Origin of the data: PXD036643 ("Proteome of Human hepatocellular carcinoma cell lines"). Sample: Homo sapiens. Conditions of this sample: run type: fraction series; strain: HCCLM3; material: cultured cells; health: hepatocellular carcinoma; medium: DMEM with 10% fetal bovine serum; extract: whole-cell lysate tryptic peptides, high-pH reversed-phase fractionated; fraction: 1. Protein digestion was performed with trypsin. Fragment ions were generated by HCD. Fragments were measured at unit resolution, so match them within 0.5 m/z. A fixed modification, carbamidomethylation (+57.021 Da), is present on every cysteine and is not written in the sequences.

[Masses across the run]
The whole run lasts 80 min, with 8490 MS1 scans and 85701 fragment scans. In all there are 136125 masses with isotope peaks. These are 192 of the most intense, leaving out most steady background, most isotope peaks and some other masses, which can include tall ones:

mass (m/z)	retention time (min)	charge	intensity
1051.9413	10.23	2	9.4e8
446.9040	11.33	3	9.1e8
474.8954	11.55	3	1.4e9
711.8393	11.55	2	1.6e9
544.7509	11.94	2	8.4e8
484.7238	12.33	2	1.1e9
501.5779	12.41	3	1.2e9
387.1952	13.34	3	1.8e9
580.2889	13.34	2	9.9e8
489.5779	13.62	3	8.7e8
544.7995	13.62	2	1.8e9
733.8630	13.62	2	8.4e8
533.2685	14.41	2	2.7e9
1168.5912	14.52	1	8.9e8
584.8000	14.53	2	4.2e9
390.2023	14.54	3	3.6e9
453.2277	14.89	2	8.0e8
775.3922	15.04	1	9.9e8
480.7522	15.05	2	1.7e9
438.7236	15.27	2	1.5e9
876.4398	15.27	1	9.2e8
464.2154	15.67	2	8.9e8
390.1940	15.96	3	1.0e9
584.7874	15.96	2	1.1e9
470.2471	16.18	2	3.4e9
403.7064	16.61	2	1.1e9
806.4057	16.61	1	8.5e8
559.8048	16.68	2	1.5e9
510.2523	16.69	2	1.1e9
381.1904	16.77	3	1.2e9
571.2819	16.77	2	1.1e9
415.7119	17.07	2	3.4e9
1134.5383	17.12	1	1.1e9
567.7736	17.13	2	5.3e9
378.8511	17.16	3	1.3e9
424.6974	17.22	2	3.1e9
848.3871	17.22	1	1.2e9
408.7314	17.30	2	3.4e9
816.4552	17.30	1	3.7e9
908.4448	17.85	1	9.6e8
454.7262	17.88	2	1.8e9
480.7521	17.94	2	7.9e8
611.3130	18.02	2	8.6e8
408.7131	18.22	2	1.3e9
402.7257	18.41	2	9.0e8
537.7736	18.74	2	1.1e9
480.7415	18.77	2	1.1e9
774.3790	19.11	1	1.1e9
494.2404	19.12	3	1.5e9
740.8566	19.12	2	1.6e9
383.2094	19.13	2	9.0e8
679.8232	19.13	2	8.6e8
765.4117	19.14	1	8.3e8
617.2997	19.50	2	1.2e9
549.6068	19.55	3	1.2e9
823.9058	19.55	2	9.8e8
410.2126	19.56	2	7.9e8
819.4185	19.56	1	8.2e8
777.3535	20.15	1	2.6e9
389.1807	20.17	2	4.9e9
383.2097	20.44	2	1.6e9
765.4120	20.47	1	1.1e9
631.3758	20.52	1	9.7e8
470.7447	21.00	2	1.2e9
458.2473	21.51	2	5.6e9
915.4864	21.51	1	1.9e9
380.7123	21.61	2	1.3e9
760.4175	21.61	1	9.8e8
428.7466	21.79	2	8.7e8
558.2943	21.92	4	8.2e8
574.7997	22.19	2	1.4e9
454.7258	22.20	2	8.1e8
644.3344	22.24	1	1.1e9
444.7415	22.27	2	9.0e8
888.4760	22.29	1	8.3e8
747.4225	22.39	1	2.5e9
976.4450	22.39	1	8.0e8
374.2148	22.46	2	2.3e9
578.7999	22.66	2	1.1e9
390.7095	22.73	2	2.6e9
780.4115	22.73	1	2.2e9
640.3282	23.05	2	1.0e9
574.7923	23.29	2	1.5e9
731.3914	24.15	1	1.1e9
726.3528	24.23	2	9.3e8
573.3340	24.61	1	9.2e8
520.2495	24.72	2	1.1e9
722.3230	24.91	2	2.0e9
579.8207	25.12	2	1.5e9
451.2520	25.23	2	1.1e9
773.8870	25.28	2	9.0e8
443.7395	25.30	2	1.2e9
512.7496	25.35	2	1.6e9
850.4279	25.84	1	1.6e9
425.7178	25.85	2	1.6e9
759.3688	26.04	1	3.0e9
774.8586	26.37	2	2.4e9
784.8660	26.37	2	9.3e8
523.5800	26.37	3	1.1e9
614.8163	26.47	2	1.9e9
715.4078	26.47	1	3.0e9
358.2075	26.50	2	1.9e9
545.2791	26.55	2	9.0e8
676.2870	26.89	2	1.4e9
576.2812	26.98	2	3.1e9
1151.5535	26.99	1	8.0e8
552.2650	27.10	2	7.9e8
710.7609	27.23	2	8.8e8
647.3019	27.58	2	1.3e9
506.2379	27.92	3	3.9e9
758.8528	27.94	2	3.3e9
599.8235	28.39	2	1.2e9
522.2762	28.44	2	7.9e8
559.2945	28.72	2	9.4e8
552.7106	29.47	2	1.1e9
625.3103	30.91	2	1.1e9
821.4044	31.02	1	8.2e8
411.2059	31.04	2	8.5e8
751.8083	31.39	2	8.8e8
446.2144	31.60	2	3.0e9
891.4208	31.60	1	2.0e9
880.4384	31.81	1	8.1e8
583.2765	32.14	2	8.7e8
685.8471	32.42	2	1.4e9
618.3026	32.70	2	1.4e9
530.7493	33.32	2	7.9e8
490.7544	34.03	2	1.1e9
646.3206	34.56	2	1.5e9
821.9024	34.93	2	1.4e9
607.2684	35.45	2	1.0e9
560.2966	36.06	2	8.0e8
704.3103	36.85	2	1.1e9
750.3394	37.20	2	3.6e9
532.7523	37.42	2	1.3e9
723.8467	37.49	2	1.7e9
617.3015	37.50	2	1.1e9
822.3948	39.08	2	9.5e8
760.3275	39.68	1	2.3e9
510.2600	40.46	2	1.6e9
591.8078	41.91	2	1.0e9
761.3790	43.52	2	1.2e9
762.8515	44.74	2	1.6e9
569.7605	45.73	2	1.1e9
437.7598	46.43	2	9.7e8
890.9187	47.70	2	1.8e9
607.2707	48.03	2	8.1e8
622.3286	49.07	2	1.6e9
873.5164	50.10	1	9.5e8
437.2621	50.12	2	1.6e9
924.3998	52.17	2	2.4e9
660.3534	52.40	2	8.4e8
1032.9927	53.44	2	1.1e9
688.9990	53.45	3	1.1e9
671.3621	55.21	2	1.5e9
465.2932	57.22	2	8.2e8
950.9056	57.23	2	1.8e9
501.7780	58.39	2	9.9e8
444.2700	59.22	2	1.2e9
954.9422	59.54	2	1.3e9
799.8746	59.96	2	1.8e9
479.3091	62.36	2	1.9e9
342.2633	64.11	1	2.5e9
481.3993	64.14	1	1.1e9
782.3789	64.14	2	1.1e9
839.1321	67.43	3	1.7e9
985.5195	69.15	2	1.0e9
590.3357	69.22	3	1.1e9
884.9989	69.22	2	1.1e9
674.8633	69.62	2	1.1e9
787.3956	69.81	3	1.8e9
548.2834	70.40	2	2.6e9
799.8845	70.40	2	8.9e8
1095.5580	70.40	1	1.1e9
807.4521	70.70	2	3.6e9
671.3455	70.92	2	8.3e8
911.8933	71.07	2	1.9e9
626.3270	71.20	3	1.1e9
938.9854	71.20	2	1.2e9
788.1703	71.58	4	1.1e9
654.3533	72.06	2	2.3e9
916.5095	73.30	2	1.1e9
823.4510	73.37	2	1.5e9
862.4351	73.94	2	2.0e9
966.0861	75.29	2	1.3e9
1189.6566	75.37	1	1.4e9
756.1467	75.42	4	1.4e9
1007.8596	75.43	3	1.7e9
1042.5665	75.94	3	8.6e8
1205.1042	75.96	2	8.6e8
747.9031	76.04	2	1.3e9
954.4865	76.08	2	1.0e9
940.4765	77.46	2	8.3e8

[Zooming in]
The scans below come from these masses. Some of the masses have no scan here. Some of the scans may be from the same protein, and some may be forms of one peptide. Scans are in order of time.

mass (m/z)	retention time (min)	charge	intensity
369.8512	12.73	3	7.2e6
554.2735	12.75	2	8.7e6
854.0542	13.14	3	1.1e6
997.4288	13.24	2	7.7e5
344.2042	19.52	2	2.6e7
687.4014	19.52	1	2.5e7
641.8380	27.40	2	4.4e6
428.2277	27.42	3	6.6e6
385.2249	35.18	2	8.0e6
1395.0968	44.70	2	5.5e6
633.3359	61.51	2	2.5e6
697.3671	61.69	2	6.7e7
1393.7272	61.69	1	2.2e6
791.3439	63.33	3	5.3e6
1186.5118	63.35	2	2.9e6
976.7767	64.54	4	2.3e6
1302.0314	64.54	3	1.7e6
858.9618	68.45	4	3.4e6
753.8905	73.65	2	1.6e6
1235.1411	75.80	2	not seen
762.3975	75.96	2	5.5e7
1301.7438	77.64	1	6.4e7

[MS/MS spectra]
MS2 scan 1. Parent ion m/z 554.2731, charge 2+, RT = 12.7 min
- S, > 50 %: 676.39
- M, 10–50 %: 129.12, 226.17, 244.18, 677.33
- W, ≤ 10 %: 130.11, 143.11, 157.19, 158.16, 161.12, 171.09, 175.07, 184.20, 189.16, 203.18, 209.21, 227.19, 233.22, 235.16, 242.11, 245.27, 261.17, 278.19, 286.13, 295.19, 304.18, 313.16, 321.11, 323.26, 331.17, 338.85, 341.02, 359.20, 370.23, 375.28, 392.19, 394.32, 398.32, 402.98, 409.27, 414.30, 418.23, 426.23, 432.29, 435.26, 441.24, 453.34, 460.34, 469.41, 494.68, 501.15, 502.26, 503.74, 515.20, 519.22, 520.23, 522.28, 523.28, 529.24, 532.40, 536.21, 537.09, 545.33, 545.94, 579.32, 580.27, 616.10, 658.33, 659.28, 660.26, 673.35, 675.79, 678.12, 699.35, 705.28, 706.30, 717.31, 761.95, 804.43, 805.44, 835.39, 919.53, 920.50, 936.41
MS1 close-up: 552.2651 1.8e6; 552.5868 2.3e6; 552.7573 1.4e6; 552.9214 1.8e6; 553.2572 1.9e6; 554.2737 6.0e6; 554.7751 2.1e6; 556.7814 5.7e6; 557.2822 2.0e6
Candidate: TSDKPGSPYR (prob. 0.99)
Fragment ions: y1 (175.07) | y3 (435.26) | y4 (522.28) | y5 (579.32) | y6 (676.39) | y6(2+) (338.85) | y7 (804.43) | y7(2+) (402.98) | y8 (919.53) | y9(2+) (503.74) | b2 (189.16) | b3 (304.18) | y3-NH3 (418.23) | y6-H2O (658.33) | y6-NH3 (659.28) | b2-H2O (171.09) | b3-H2O (286.13) | a2 (161.12) | precursor-H2O(2+) (545.33) | y4 13C (523.28) | y5 13C (580.27) | y6-NH3 13C (660.26) | y6 13C (677.33) | y7 13C (805.44) | y8 13C (920.50)

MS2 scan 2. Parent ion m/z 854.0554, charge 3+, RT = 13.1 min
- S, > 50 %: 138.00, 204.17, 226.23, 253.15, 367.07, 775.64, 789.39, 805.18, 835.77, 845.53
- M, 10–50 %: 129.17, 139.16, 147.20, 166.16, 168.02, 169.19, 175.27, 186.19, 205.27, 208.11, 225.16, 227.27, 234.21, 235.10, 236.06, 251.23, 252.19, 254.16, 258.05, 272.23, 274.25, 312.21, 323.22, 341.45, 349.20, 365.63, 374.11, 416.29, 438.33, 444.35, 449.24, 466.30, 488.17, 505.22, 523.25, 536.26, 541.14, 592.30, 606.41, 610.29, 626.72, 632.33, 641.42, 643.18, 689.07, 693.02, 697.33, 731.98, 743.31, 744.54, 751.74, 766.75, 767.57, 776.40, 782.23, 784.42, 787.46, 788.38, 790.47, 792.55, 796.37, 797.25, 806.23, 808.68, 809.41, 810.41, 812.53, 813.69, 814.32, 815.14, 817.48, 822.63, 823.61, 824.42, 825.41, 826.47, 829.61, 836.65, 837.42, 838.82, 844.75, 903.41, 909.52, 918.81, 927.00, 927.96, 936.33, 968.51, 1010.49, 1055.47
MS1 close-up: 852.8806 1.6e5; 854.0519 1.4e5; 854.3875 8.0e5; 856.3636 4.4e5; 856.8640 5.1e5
Candidate: DHNVGSPPKS[Phospho]PTHASPQHTQTEK (prob. 0.50) / DHNVGS[Phospho]PPKSPTHASPQHTQTEK (prob. 0.35)
Fragment ions, taking the likeliest candidate: y1 (147.20) | y4 (505.22) | y5 (606.41) | y6 (743.31) | y8 (968.51) | y9 (1055.47) | y11(2+) (632.33) | y14(2+) (815.14) | b2 (253.15) | b3 (367.07) | b4 (466.30) | b5 (523.25) | b6 (610.29) | b16(2+) (845.53) | b17(2+) (909.52) | y4-NH3 or y13(3+) (488.17)

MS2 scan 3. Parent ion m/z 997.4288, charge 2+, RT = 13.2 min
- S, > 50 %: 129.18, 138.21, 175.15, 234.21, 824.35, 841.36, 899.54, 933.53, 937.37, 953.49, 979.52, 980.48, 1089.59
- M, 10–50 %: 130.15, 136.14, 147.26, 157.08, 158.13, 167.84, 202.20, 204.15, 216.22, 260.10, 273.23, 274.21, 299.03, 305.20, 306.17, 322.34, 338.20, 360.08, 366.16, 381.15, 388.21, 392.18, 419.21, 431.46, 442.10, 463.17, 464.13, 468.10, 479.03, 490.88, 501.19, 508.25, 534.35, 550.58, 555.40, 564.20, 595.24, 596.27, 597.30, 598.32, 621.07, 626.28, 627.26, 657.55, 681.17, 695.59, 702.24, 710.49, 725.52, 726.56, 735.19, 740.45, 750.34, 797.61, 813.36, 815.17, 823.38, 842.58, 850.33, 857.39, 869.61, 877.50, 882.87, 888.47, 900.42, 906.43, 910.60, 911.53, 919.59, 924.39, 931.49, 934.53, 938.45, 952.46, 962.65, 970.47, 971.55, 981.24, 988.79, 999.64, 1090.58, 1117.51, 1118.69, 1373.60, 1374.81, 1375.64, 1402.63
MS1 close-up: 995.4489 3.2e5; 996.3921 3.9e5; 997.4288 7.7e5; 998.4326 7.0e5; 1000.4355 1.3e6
Candidate: SSQGSSSSTQSAPSETASASK + a sodium ion in place of a proton (+21.982 Da) (site open) (prob. 0.90)
Fragment ions: y1 (147.26) | y2 (234.21) | y3 (305.20) | y4 (392.18) | y5 (463.17) | y6 (564.20) | y9 (899.54) | y10 (970.47) | y14 (1373.60) | y19(2+) (910.60) | b2 (175.15) | b4 (360.08) | b6 (534.35) | b10 (937.37) | y1-H2O (129.18) | b2-H2O (157.08) | a5 (419.21) | a15 (1402.63) | precursor-H2O(2+) (988.79) | y9 13C (900.42) | b10 13C (938.45)

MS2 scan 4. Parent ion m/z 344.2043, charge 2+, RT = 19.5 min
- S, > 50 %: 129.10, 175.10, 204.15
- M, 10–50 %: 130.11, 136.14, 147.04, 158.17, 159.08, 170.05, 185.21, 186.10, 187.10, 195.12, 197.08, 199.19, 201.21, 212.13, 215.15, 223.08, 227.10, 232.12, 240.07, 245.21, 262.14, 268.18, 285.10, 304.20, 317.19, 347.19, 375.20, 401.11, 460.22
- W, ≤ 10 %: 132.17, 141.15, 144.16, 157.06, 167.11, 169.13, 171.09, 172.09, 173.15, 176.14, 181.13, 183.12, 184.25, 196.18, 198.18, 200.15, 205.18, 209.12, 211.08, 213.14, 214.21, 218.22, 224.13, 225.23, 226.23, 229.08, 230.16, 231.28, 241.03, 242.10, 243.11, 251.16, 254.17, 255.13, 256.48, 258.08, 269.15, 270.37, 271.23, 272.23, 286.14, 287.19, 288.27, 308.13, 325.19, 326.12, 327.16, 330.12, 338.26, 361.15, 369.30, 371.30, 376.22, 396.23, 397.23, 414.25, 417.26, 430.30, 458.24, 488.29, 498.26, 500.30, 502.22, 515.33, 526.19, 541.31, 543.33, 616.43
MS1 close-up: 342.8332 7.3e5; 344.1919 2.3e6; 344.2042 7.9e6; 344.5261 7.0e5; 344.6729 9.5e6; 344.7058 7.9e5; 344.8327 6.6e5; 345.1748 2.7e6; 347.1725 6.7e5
Candidate: ADALLGK (prob. 0.95)
Fragment ions: y1 (147.04) | y2 (204.15) | y3 (317.19) | y4 (430.30) | y6 (616.43) | b2 (187.10) | b3 (258.08) | b4 (371.30) | b6 (541.31) | y1-H2O (129.10) | y2-H2O (186.10) | b2-H2O (169.13) | b3-H2O (240.07) | a2 (159.08)

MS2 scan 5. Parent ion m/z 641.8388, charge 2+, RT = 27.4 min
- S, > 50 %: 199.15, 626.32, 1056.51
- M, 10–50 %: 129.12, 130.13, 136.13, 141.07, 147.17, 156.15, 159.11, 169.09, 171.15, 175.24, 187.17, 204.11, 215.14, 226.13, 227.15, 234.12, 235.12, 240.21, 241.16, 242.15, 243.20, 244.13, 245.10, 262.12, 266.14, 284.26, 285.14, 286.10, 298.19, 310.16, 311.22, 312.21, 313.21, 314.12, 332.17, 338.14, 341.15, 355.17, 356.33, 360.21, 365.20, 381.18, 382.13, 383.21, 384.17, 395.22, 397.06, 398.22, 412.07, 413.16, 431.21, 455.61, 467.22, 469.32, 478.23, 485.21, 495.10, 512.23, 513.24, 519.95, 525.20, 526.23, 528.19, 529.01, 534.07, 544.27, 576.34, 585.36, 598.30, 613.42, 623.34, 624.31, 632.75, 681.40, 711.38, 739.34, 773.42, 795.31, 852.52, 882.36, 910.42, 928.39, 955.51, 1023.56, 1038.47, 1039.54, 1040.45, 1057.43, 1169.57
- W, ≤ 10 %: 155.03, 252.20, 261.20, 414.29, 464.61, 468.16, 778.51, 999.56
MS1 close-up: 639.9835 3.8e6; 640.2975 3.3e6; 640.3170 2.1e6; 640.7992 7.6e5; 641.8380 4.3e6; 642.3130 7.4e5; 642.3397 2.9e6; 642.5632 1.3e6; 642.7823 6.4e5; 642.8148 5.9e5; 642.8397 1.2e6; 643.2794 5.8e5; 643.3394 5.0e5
Candidate: ILTCNHIFHK (prob. 0.99)
Fragment ions: y1 (147.17) | y2 (284.26) | y3 (431.21) | y4 (544.27) | y5 (681.40) | y6(2+) (398.22) | y7 (955.51) | y7(2+) (478.23) | y8 (1056.51) | y8(2+) (529.01) | y9 (1169.57) | b2 (227.15) | b6 (739.34) | b7 (852.52) | b8 (999.56) | y1-H2O (129.12) | y2-H2O (266.14) | y8-H2O (1038.47) | b3-H2O (310.16) | a2 (199.15) | y9(2+) or b5-NH3 (585.36) | precursor-H2O(2+) (632.75) | y8 13C (1057.43)

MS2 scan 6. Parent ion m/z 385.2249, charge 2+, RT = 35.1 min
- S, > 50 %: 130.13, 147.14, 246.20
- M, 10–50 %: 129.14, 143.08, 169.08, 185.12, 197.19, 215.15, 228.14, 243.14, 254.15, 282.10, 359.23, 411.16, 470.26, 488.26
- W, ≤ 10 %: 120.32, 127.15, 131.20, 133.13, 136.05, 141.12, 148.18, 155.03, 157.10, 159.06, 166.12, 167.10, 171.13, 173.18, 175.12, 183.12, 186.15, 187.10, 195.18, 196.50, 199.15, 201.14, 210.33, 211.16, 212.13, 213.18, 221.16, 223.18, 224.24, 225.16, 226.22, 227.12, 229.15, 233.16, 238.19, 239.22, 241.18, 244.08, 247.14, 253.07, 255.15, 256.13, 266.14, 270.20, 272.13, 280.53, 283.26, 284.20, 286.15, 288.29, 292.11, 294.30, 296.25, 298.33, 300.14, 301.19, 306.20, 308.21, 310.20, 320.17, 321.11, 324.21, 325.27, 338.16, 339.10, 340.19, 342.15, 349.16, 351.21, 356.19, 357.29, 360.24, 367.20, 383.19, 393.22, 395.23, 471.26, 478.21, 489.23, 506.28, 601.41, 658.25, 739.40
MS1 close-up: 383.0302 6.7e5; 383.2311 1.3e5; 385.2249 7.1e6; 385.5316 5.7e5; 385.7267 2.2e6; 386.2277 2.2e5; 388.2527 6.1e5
Candidate: PSPELVK (prob. 0.90) / PSPEIVK (prob. 0.05)
Fragment ions, taking the likeliest candidate: y1 (147.14) | y2 (246.20) | y3 (359.23) | y4 (488.26) | b2 (185.12) | b3 (282.10) | b4 (411.16) | y1-H2O (129.14) | y2-H2O (228.14) | y4-H2O (470.26) | b2-H2O (167.10) | a2 (157.10) | a3 (254.15) | a4 (383.19) | y3 13C (360.24) | y4 13C (489.23)

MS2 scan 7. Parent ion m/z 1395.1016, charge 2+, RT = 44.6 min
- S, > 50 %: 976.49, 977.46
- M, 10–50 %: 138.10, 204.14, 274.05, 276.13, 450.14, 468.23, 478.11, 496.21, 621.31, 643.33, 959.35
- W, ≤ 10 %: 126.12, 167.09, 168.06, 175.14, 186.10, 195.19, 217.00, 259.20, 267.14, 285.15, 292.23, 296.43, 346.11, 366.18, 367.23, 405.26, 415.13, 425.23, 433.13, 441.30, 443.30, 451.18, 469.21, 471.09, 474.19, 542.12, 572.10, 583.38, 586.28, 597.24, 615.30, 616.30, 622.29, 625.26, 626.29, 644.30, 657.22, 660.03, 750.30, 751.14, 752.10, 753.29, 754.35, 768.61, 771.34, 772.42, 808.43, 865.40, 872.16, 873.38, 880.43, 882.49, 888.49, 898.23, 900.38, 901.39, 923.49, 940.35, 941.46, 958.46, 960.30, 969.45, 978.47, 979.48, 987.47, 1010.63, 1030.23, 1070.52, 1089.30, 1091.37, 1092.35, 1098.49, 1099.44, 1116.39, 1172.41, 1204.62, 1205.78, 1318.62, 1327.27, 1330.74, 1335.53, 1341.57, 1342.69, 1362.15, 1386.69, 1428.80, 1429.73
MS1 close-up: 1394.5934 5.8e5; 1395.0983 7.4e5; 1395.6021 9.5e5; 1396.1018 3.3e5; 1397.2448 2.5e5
Candidate: no reliable match

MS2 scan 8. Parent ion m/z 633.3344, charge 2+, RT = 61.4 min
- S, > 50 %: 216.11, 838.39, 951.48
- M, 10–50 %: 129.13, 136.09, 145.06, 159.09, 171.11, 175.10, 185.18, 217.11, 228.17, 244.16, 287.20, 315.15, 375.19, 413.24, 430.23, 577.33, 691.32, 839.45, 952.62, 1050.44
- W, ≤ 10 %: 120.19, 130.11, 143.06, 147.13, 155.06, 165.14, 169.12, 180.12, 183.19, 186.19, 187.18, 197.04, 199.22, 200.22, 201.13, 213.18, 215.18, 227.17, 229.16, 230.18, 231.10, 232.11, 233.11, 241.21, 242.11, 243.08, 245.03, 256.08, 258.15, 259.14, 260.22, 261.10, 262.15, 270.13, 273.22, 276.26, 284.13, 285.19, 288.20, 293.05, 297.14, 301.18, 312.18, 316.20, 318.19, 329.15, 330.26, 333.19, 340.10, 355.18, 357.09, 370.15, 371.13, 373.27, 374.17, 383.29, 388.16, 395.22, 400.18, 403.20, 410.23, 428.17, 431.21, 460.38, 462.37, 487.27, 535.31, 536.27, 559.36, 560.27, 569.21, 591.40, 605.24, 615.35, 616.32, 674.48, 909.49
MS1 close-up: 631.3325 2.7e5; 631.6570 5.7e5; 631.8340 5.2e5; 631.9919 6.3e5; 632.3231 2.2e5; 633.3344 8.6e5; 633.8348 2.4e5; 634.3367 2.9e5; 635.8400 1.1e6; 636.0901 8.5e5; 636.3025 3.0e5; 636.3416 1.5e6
Candidate: SGAVIFNFPGTR (prob. 0.99)
Fragment ions: y1 (175.10) | y2 (276.26) | y3 (333.19) | y4 (430.23) | y5 (577.33) | y6 (691.32) | y7 (838.39) | y8 (951.48) | y9 (1050.44) | b2 (145.06) | b3 (216.11) | b4 (315.15) | b5 (428.17) | y2-H2O (258.15) | y4-NH3 (413.24) | y5-H2O (559.36) | y5-NH3 (560.27) | b4-H2O (297.14) | b5-H2O (410.23) | a4 (287.20) | a5 (400.18) | imm F (120.19) | y4 13C (431.21) | y7 13C (839.45) | y8 13C (952.62)

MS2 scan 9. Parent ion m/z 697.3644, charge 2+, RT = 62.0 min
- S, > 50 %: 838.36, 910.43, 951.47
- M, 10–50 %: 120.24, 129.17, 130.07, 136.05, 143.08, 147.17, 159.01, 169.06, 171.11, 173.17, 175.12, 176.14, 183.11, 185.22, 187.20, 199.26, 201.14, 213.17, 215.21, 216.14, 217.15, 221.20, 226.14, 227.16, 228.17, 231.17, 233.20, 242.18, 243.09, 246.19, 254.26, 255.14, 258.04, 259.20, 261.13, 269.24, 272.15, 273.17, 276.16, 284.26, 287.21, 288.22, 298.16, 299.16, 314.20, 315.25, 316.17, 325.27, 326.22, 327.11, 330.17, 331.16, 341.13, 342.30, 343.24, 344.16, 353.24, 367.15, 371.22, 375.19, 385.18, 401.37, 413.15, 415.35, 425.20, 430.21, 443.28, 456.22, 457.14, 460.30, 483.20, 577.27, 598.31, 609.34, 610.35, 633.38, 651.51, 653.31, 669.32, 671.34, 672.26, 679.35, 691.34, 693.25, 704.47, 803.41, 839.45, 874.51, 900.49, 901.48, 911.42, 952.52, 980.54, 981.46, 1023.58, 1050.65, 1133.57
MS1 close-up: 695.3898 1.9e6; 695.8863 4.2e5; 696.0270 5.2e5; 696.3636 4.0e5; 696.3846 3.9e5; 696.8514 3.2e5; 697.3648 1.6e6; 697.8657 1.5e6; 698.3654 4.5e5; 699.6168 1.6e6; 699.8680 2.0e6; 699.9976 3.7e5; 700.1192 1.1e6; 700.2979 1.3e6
Compared with scan 8, this peptide measures about 128.06 Da heavier. The peaks in common include scan 8's y1, y2, y4, y5, y6, y7, y8 and y9. Shifted by that mass: scan 8's b2 to 273.17 (b4 here), b3 to 344.16 (b5 here), b4 to 443.28 (b6 here).
Candidate: GASGAVIFNFPGTR (prob. 0.99)
Fragment ions: y1 (175.12) | y2 (276.16) | y4 (430.21) | y5 (577.27) | y6 (691.34) | y7 (838.36) | y8 (951.47) | y9 (1050.65) | y12(2+) (633.38) | b2 (129.17) | b3 (216.14) | b4 (273.17) | b5 (344.16) | b6 (443.28) | b5-H2O (326.22) | b6-H2O (425.20) | y7 13C (839.45) | y8 13C (952.52)

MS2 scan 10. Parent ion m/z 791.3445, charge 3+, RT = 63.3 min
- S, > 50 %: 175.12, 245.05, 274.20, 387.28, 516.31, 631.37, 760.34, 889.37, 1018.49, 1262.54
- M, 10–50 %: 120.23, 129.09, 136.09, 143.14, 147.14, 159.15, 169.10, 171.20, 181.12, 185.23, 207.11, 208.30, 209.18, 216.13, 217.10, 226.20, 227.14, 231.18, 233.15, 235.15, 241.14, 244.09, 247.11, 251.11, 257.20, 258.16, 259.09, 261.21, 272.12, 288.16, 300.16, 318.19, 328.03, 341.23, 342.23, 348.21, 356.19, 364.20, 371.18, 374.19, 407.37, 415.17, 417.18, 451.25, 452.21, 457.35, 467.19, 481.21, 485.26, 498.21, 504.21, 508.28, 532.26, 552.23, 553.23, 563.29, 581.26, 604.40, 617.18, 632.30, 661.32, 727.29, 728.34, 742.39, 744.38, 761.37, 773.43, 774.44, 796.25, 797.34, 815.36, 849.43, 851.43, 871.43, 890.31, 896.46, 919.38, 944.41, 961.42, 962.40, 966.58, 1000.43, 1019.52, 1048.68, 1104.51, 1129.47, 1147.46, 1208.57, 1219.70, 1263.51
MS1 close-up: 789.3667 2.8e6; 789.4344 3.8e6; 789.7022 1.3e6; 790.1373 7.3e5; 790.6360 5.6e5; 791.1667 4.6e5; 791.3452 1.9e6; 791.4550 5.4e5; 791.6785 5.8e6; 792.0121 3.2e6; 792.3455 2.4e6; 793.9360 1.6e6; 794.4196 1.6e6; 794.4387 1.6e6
Candidate: QPDKEFSFMDEEEEDEIRV (prob. 0.99)
Fragment ions: y2 (274.20) | y3 (387.28) | y4 (516.31) | y5 (631.37) | y6 (760.34) | y7 (889.37) | y8 (1018.49) | y9 (1147.46) | y10 (1262.54) | b2 (226.20) | b3 (341.23) | b4(2+) (235.15) | b7(2+) (417.18) | b14(2+) (871.43) | y2-NH3 (257.20) | y8-H2O (1000.43) | b4-H2O (451.25) | b4-NH3 (452.21) | b5-NH3 (581.26) | b6-NH3 (728.34) | b7-NH3 (815.36) | b8-H2O (961.42) | b8-NH3 (962.40) | b10-H2O(2+) (604.40) | b12(2+) or y6-H2O (742.39) | imm F (120.23) | y5 13C (632.30) | y6 13C (761.37) | y7 13C (890.31) | y8 13C (1019.52) | y10 13C (1263.51)

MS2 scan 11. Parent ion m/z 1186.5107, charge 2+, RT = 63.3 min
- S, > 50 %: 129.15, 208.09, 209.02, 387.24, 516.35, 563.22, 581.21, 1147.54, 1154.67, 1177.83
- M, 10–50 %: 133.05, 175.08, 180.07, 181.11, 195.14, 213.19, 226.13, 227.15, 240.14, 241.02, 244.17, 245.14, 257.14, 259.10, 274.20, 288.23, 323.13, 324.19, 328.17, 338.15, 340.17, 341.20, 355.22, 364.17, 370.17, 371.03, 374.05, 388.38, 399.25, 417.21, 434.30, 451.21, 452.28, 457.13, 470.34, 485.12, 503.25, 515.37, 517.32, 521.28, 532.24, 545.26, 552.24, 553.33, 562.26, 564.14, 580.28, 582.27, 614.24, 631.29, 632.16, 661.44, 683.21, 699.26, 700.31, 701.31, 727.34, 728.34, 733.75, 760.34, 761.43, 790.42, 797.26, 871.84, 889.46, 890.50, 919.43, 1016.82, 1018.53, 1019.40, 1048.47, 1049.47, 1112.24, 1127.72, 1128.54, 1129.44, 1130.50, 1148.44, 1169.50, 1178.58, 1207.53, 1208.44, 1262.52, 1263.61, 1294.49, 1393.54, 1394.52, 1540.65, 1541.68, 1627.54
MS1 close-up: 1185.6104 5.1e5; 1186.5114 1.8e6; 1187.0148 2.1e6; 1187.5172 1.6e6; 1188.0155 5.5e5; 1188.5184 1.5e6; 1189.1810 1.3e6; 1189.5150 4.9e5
The same neutral mass as scan 10, at another charge and at about the same time. Recurring here: that scan's y3, y4, y5, y6, y7, y8, y9 and y10.
Candidate: QPDKEFSFMDEEEEDEIRV (prob. 0.99)
Fragment ions: y2 (274.20) | y3 (387.24) | y4 (516.35) | y5 (631.29) | y6 (760.34) | y7 (889.46) | y8 (1018.53) | y9 (1147.54) | y10 (1262.52) | y11 (1393.54) | y12 (1540.65) | y13 (1627.54) | b2 (226.13) | b3 (341.20) | y2-NH3 (257.14) | b2-H2O (208.09) | b3-H2O (323.13) | b4-H2O (451.21) | b4-NH3 (452.28) | b5-H2O (580.28) | b5-NH3 (581.21) | b6-H2O (727.34) | b6-NH3 (728.34) | b10-H2O (1207.53) | precursor-H2O(2+) (1177.83) | y3 13C (388.38) | y4 13C (517.32) | b5-NH3 13C (582.27) | y6 13C (761.43) | y7 13C (890.50) | y8 13C (1019.40) | y9 13C (1148.44) | y10 13C (1263.61) | y11 13C (1394.52) | y12 13C (1541.68)

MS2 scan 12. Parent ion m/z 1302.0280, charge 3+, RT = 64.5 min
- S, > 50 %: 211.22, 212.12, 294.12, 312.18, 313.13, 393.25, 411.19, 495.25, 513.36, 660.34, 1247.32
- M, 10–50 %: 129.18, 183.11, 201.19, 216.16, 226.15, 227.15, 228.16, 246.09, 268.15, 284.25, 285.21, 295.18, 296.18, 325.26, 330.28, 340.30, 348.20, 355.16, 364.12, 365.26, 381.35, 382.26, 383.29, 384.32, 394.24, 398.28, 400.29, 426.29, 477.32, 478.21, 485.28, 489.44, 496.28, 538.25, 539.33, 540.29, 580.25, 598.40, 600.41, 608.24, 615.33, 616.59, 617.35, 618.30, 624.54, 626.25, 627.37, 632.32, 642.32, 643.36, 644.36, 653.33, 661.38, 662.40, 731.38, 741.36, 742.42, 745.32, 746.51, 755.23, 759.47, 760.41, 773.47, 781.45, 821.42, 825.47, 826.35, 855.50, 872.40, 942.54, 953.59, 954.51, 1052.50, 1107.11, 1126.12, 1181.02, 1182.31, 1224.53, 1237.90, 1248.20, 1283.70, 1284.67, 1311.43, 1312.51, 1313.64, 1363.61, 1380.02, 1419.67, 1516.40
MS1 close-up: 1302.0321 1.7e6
Candidate: IPNTSLFVPLTVKPQGPSADGDVGAELTRPLDKNEVK picked at isotope +1 (prob. 0.90)
Fragment ions: y2 (246.09) | y4 (489.44) | y5 (617.35) | y8 (942.54) | y24(2+) (1247.32) | y25(2+) (1311.43) | y29(2+) (1516.40) | b2 (211.22) | b3 (325.26) | b4 (426.29) | b5 (513.36) | b6 (626.25) | b7 (773.47) | b8 (872.40) | y1-H2O (129.18) | y2-H2O (228.16) | b5-H2O (495.25) | b8-NH3 (855.50) | a2 (183.11) | y5-NH3 or y10(2+) (600.41) | b5-H2O 13C (496.28) | y5 13C (618.30)

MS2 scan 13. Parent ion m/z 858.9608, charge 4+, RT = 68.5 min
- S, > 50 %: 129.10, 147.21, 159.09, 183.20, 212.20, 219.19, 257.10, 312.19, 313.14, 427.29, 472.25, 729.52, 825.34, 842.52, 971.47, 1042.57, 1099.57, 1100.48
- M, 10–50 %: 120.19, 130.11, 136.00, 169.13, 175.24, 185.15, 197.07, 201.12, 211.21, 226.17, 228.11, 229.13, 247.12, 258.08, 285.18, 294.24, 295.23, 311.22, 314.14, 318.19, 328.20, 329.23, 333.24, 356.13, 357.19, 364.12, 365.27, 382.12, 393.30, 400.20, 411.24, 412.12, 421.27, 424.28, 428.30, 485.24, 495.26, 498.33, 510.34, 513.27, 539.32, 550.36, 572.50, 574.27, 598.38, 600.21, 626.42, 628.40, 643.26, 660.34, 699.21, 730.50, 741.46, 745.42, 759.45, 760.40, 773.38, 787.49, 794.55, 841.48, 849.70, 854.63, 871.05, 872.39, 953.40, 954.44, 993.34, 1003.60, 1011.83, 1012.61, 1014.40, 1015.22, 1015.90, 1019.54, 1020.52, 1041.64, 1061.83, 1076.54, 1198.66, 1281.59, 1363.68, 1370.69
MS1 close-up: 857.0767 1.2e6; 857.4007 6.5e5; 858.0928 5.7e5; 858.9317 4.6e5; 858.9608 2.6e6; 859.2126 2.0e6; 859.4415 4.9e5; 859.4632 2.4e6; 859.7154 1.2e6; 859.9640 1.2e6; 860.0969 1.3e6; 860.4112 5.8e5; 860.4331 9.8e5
Candidate: IPNTSLFVPLTVKPQGPSADGDVGAELTRPLDK (prob. 0.99)
Fragment ions: y1 (147.21) | y4 (472.25) | y5 (628.40) | y6 (729.52) | y7 (842.52) | y8 (971.47) | y9 (1042.57) | y10 (1099.57) | y11 (1198.66) | y13 (1370.69) | y17(2+) (871.05) | y21(2+) (1076.54) | b2 (211.21) | b5 (513.27) | b6 (626.42) | b7 (773.38) | b8 (872.39) | y1-H2O (129.10) | a2 (183.20) | y18(3+) or y11(2+) (600.21) | imm F (120.19) | y6 13C (730.50) | y10 13C (1100.48)

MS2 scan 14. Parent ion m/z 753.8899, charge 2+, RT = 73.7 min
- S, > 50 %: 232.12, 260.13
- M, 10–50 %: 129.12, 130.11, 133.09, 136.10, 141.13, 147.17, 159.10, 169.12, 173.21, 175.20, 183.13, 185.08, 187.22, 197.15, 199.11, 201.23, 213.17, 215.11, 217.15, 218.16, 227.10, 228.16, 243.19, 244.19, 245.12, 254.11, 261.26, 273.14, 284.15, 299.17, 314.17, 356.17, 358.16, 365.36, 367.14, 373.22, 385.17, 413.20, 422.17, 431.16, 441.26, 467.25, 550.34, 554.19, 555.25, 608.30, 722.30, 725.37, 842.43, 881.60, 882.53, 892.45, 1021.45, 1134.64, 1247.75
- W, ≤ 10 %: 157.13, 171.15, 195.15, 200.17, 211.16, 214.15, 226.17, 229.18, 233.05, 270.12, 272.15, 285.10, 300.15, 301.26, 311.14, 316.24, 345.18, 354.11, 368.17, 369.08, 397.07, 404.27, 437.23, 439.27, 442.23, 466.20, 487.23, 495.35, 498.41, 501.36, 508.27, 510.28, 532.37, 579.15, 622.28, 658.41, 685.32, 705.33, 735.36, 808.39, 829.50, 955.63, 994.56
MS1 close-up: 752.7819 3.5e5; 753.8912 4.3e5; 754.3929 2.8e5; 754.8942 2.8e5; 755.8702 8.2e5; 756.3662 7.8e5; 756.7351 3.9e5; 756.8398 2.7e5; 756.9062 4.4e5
Candidate: CVILEGLNWGFAK (prob. 0.99)
Fragment ions: y1 (147.17) | y2 (218.16) | y3 (365.36) | y4 (422.17) | y5 (608.30) | y6 (722.30) | y8 (892.45) | y9 (1021.45) | y10 (1134.64) | y11 (1247.75) | b2 (260.13) | b3 (373.22) | y1-H2O (129.12) | y4-H2O (404.27) | y6-NH3 (705.33) | b8-H2O (881.60) | a1 (133.09) | a2 (232.12) | a3 (345.18) | imm W (159.10) | b8-H2O 13C (882.53)

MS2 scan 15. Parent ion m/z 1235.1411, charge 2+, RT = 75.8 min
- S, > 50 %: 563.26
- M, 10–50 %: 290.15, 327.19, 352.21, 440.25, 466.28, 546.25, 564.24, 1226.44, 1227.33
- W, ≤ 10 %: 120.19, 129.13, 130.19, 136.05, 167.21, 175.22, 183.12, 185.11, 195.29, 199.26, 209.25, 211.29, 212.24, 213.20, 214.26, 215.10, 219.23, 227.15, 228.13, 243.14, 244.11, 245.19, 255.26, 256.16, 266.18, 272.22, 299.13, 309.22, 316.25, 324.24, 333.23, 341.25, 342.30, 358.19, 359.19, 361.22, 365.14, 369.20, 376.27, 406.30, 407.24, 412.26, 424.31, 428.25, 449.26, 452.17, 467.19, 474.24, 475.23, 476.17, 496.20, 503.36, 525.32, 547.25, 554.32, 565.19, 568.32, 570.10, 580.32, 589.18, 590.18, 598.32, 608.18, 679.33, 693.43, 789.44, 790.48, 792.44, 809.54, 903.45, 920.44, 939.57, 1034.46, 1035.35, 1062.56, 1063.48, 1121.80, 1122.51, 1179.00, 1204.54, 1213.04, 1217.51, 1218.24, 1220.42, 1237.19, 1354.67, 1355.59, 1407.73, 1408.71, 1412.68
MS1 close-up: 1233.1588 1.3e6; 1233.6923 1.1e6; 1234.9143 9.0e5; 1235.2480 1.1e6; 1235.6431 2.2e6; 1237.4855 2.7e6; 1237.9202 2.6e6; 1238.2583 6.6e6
Candidate: ILGGVISAISEAAAQYNPEPPPPR with a sodium ion in place of a proton (+21.982 Da); the site is not settled (prob. 0.90)
Fragment ions: y1 (175.22) | y2 (272.22) | y3 (369.20) | y4 (466.28) | y5 (563.26) | y7 (789.44) | y8 (903.45) | y13 (1407.73) | b2 (227.15) | b4 (341.25) | b5 (440.25) | b11 (1062.56) | b13 (1204.54) | y3-NH3 (352.21) | y4-NH3 (449.26) | y5-NH3 (546.25) | b2-H2O (209.25) | b3-H2O (266.18) | b8-H2O (693.43) | a2 (199.26) | a5 (412.26) | a6 (525.32) | a11 (1034.46) | precursor-H2O(2+) (1226.44) | imm Y (136.05) | y5-NH3 13C (547.25) | y5 13C (564.24) | y7 13C (790.48) | b11 13C (1063.48) | y13 13C (1408.71)

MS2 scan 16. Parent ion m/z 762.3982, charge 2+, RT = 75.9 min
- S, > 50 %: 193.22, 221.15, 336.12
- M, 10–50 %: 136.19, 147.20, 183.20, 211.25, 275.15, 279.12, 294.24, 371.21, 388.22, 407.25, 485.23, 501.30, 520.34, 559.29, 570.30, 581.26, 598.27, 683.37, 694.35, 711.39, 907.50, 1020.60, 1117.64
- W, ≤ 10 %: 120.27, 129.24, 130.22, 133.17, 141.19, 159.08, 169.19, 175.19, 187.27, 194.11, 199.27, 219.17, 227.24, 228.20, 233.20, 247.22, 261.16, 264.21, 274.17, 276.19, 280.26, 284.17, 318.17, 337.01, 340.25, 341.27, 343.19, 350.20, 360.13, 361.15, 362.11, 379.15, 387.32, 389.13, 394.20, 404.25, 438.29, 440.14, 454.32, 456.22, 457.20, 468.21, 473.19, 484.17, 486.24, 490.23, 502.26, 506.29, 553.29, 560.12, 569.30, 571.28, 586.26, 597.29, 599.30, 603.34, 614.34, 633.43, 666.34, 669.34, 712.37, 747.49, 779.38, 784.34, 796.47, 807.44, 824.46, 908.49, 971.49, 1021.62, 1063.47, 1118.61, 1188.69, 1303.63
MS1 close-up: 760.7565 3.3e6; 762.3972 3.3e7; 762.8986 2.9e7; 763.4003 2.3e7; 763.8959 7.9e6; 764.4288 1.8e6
Candidate: GYDAPLCNLLLFK (prob. 0.99)
Fragment ions: y1 (147.20) | y2 (294.24) | y4 (520.34) | y5 (633.43) | y6 (747.49) | y7 (907.50) | y8 (1020.60) | y9 (1117.64) | y9(2+) (559.29) | y10 (1188.69) | y11 (1303.63) | b2 (221.15) | b3 (336.12) | b3-H2O (318.17) | a2 (193.22) | a4 (379.15) | y3 or b4 (407.25) | imm Y (136.19) | y7 13C (908.49) | y8 13C (1021.62) | y9 13C (1118.61)

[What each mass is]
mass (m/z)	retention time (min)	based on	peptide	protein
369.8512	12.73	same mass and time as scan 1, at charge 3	TSDKPGSPYR	ACSL4
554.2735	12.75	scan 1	TSDKPGSPYR	ACSL4
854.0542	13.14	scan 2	DHNVGSPPKS[Phospho]PTHASPQHTQTEK (site uncertain)	BLTP3B
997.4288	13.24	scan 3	SSQGSSSSTQSAPSETASASK with a sodium ion in place of a proton (+21.982 Da) (unlocalised)	ZMYND8
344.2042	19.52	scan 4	ADALLGK	WWP1
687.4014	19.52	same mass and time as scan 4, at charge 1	ADALLGK	WWP1
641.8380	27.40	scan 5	ILTCNHIFHK	RNF128
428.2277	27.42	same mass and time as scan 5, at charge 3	ILTCNHIFHK	RNF128
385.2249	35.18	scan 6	PSPELVK	SYMPK (or a close relative)
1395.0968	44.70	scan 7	unknown	-
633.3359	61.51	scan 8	SGAVIFNFPGTR	RNF128
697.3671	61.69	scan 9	GASGAVIFNFPGTR	RNF128
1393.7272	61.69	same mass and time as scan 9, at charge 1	GASGAVIFNFPGTR	RNF128
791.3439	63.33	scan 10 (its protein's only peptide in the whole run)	QPDKEFSFMDEEEEDEIRV	CDC42EP4 (rests on one peptide)
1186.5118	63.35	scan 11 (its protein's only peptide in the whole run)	QPDKEFSFMDEEEEDEIRV	CDC42EP4 (rests on one peptide)
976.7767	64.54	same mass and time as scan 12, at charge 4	IPNTSLFVPLTVKPQGPSADGDVGAELTRPLDKNEVK picked at isotope +1	SUPV3L1
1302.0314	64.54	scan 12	IPNTSLFVPLTVKPQGPSADGDVGAELTRPLDKNEVK picked at isotope +1	SUPV3L1
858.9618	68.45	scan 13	IPNTSLFVPLTVKPQGPSADGDVGAELTRPLDK	SUPV3L1
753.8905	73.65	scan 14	CVILEGLNWGFAK	EPG5
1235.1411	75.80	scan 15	ILGGVISAISEAAAQYNPEPPPPR + a sodium ion in place of a proton (+21.982 Da) (site open)	CAPNS1
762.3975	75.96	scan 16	GYDAPLCNLLLFK	ACSL4
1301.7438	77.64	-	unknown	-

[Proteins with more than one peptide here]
- Scans 1 and 16: 2 peptides of Long-chain-fatty-acid--CoA ligase 4 (ACSL4, O60488). These scans cover residues 51-60 and 414-426 of its 711 residues.
- Scans 5, 8 and 9: 3 peptides of E3 ubiquitin-protein ligase RNF128 (RNF128, Q8TEB7). These scans cover residues 139-152 and 292-301 of its 428 residues.
- Scans 12 and 13: 2 peptides of ATP-dependent RNA helicase SUPV3L1, mitochondrial (SUPV3L1, Q8IYB8). These scans cover residues 58-94 of its 786 residues.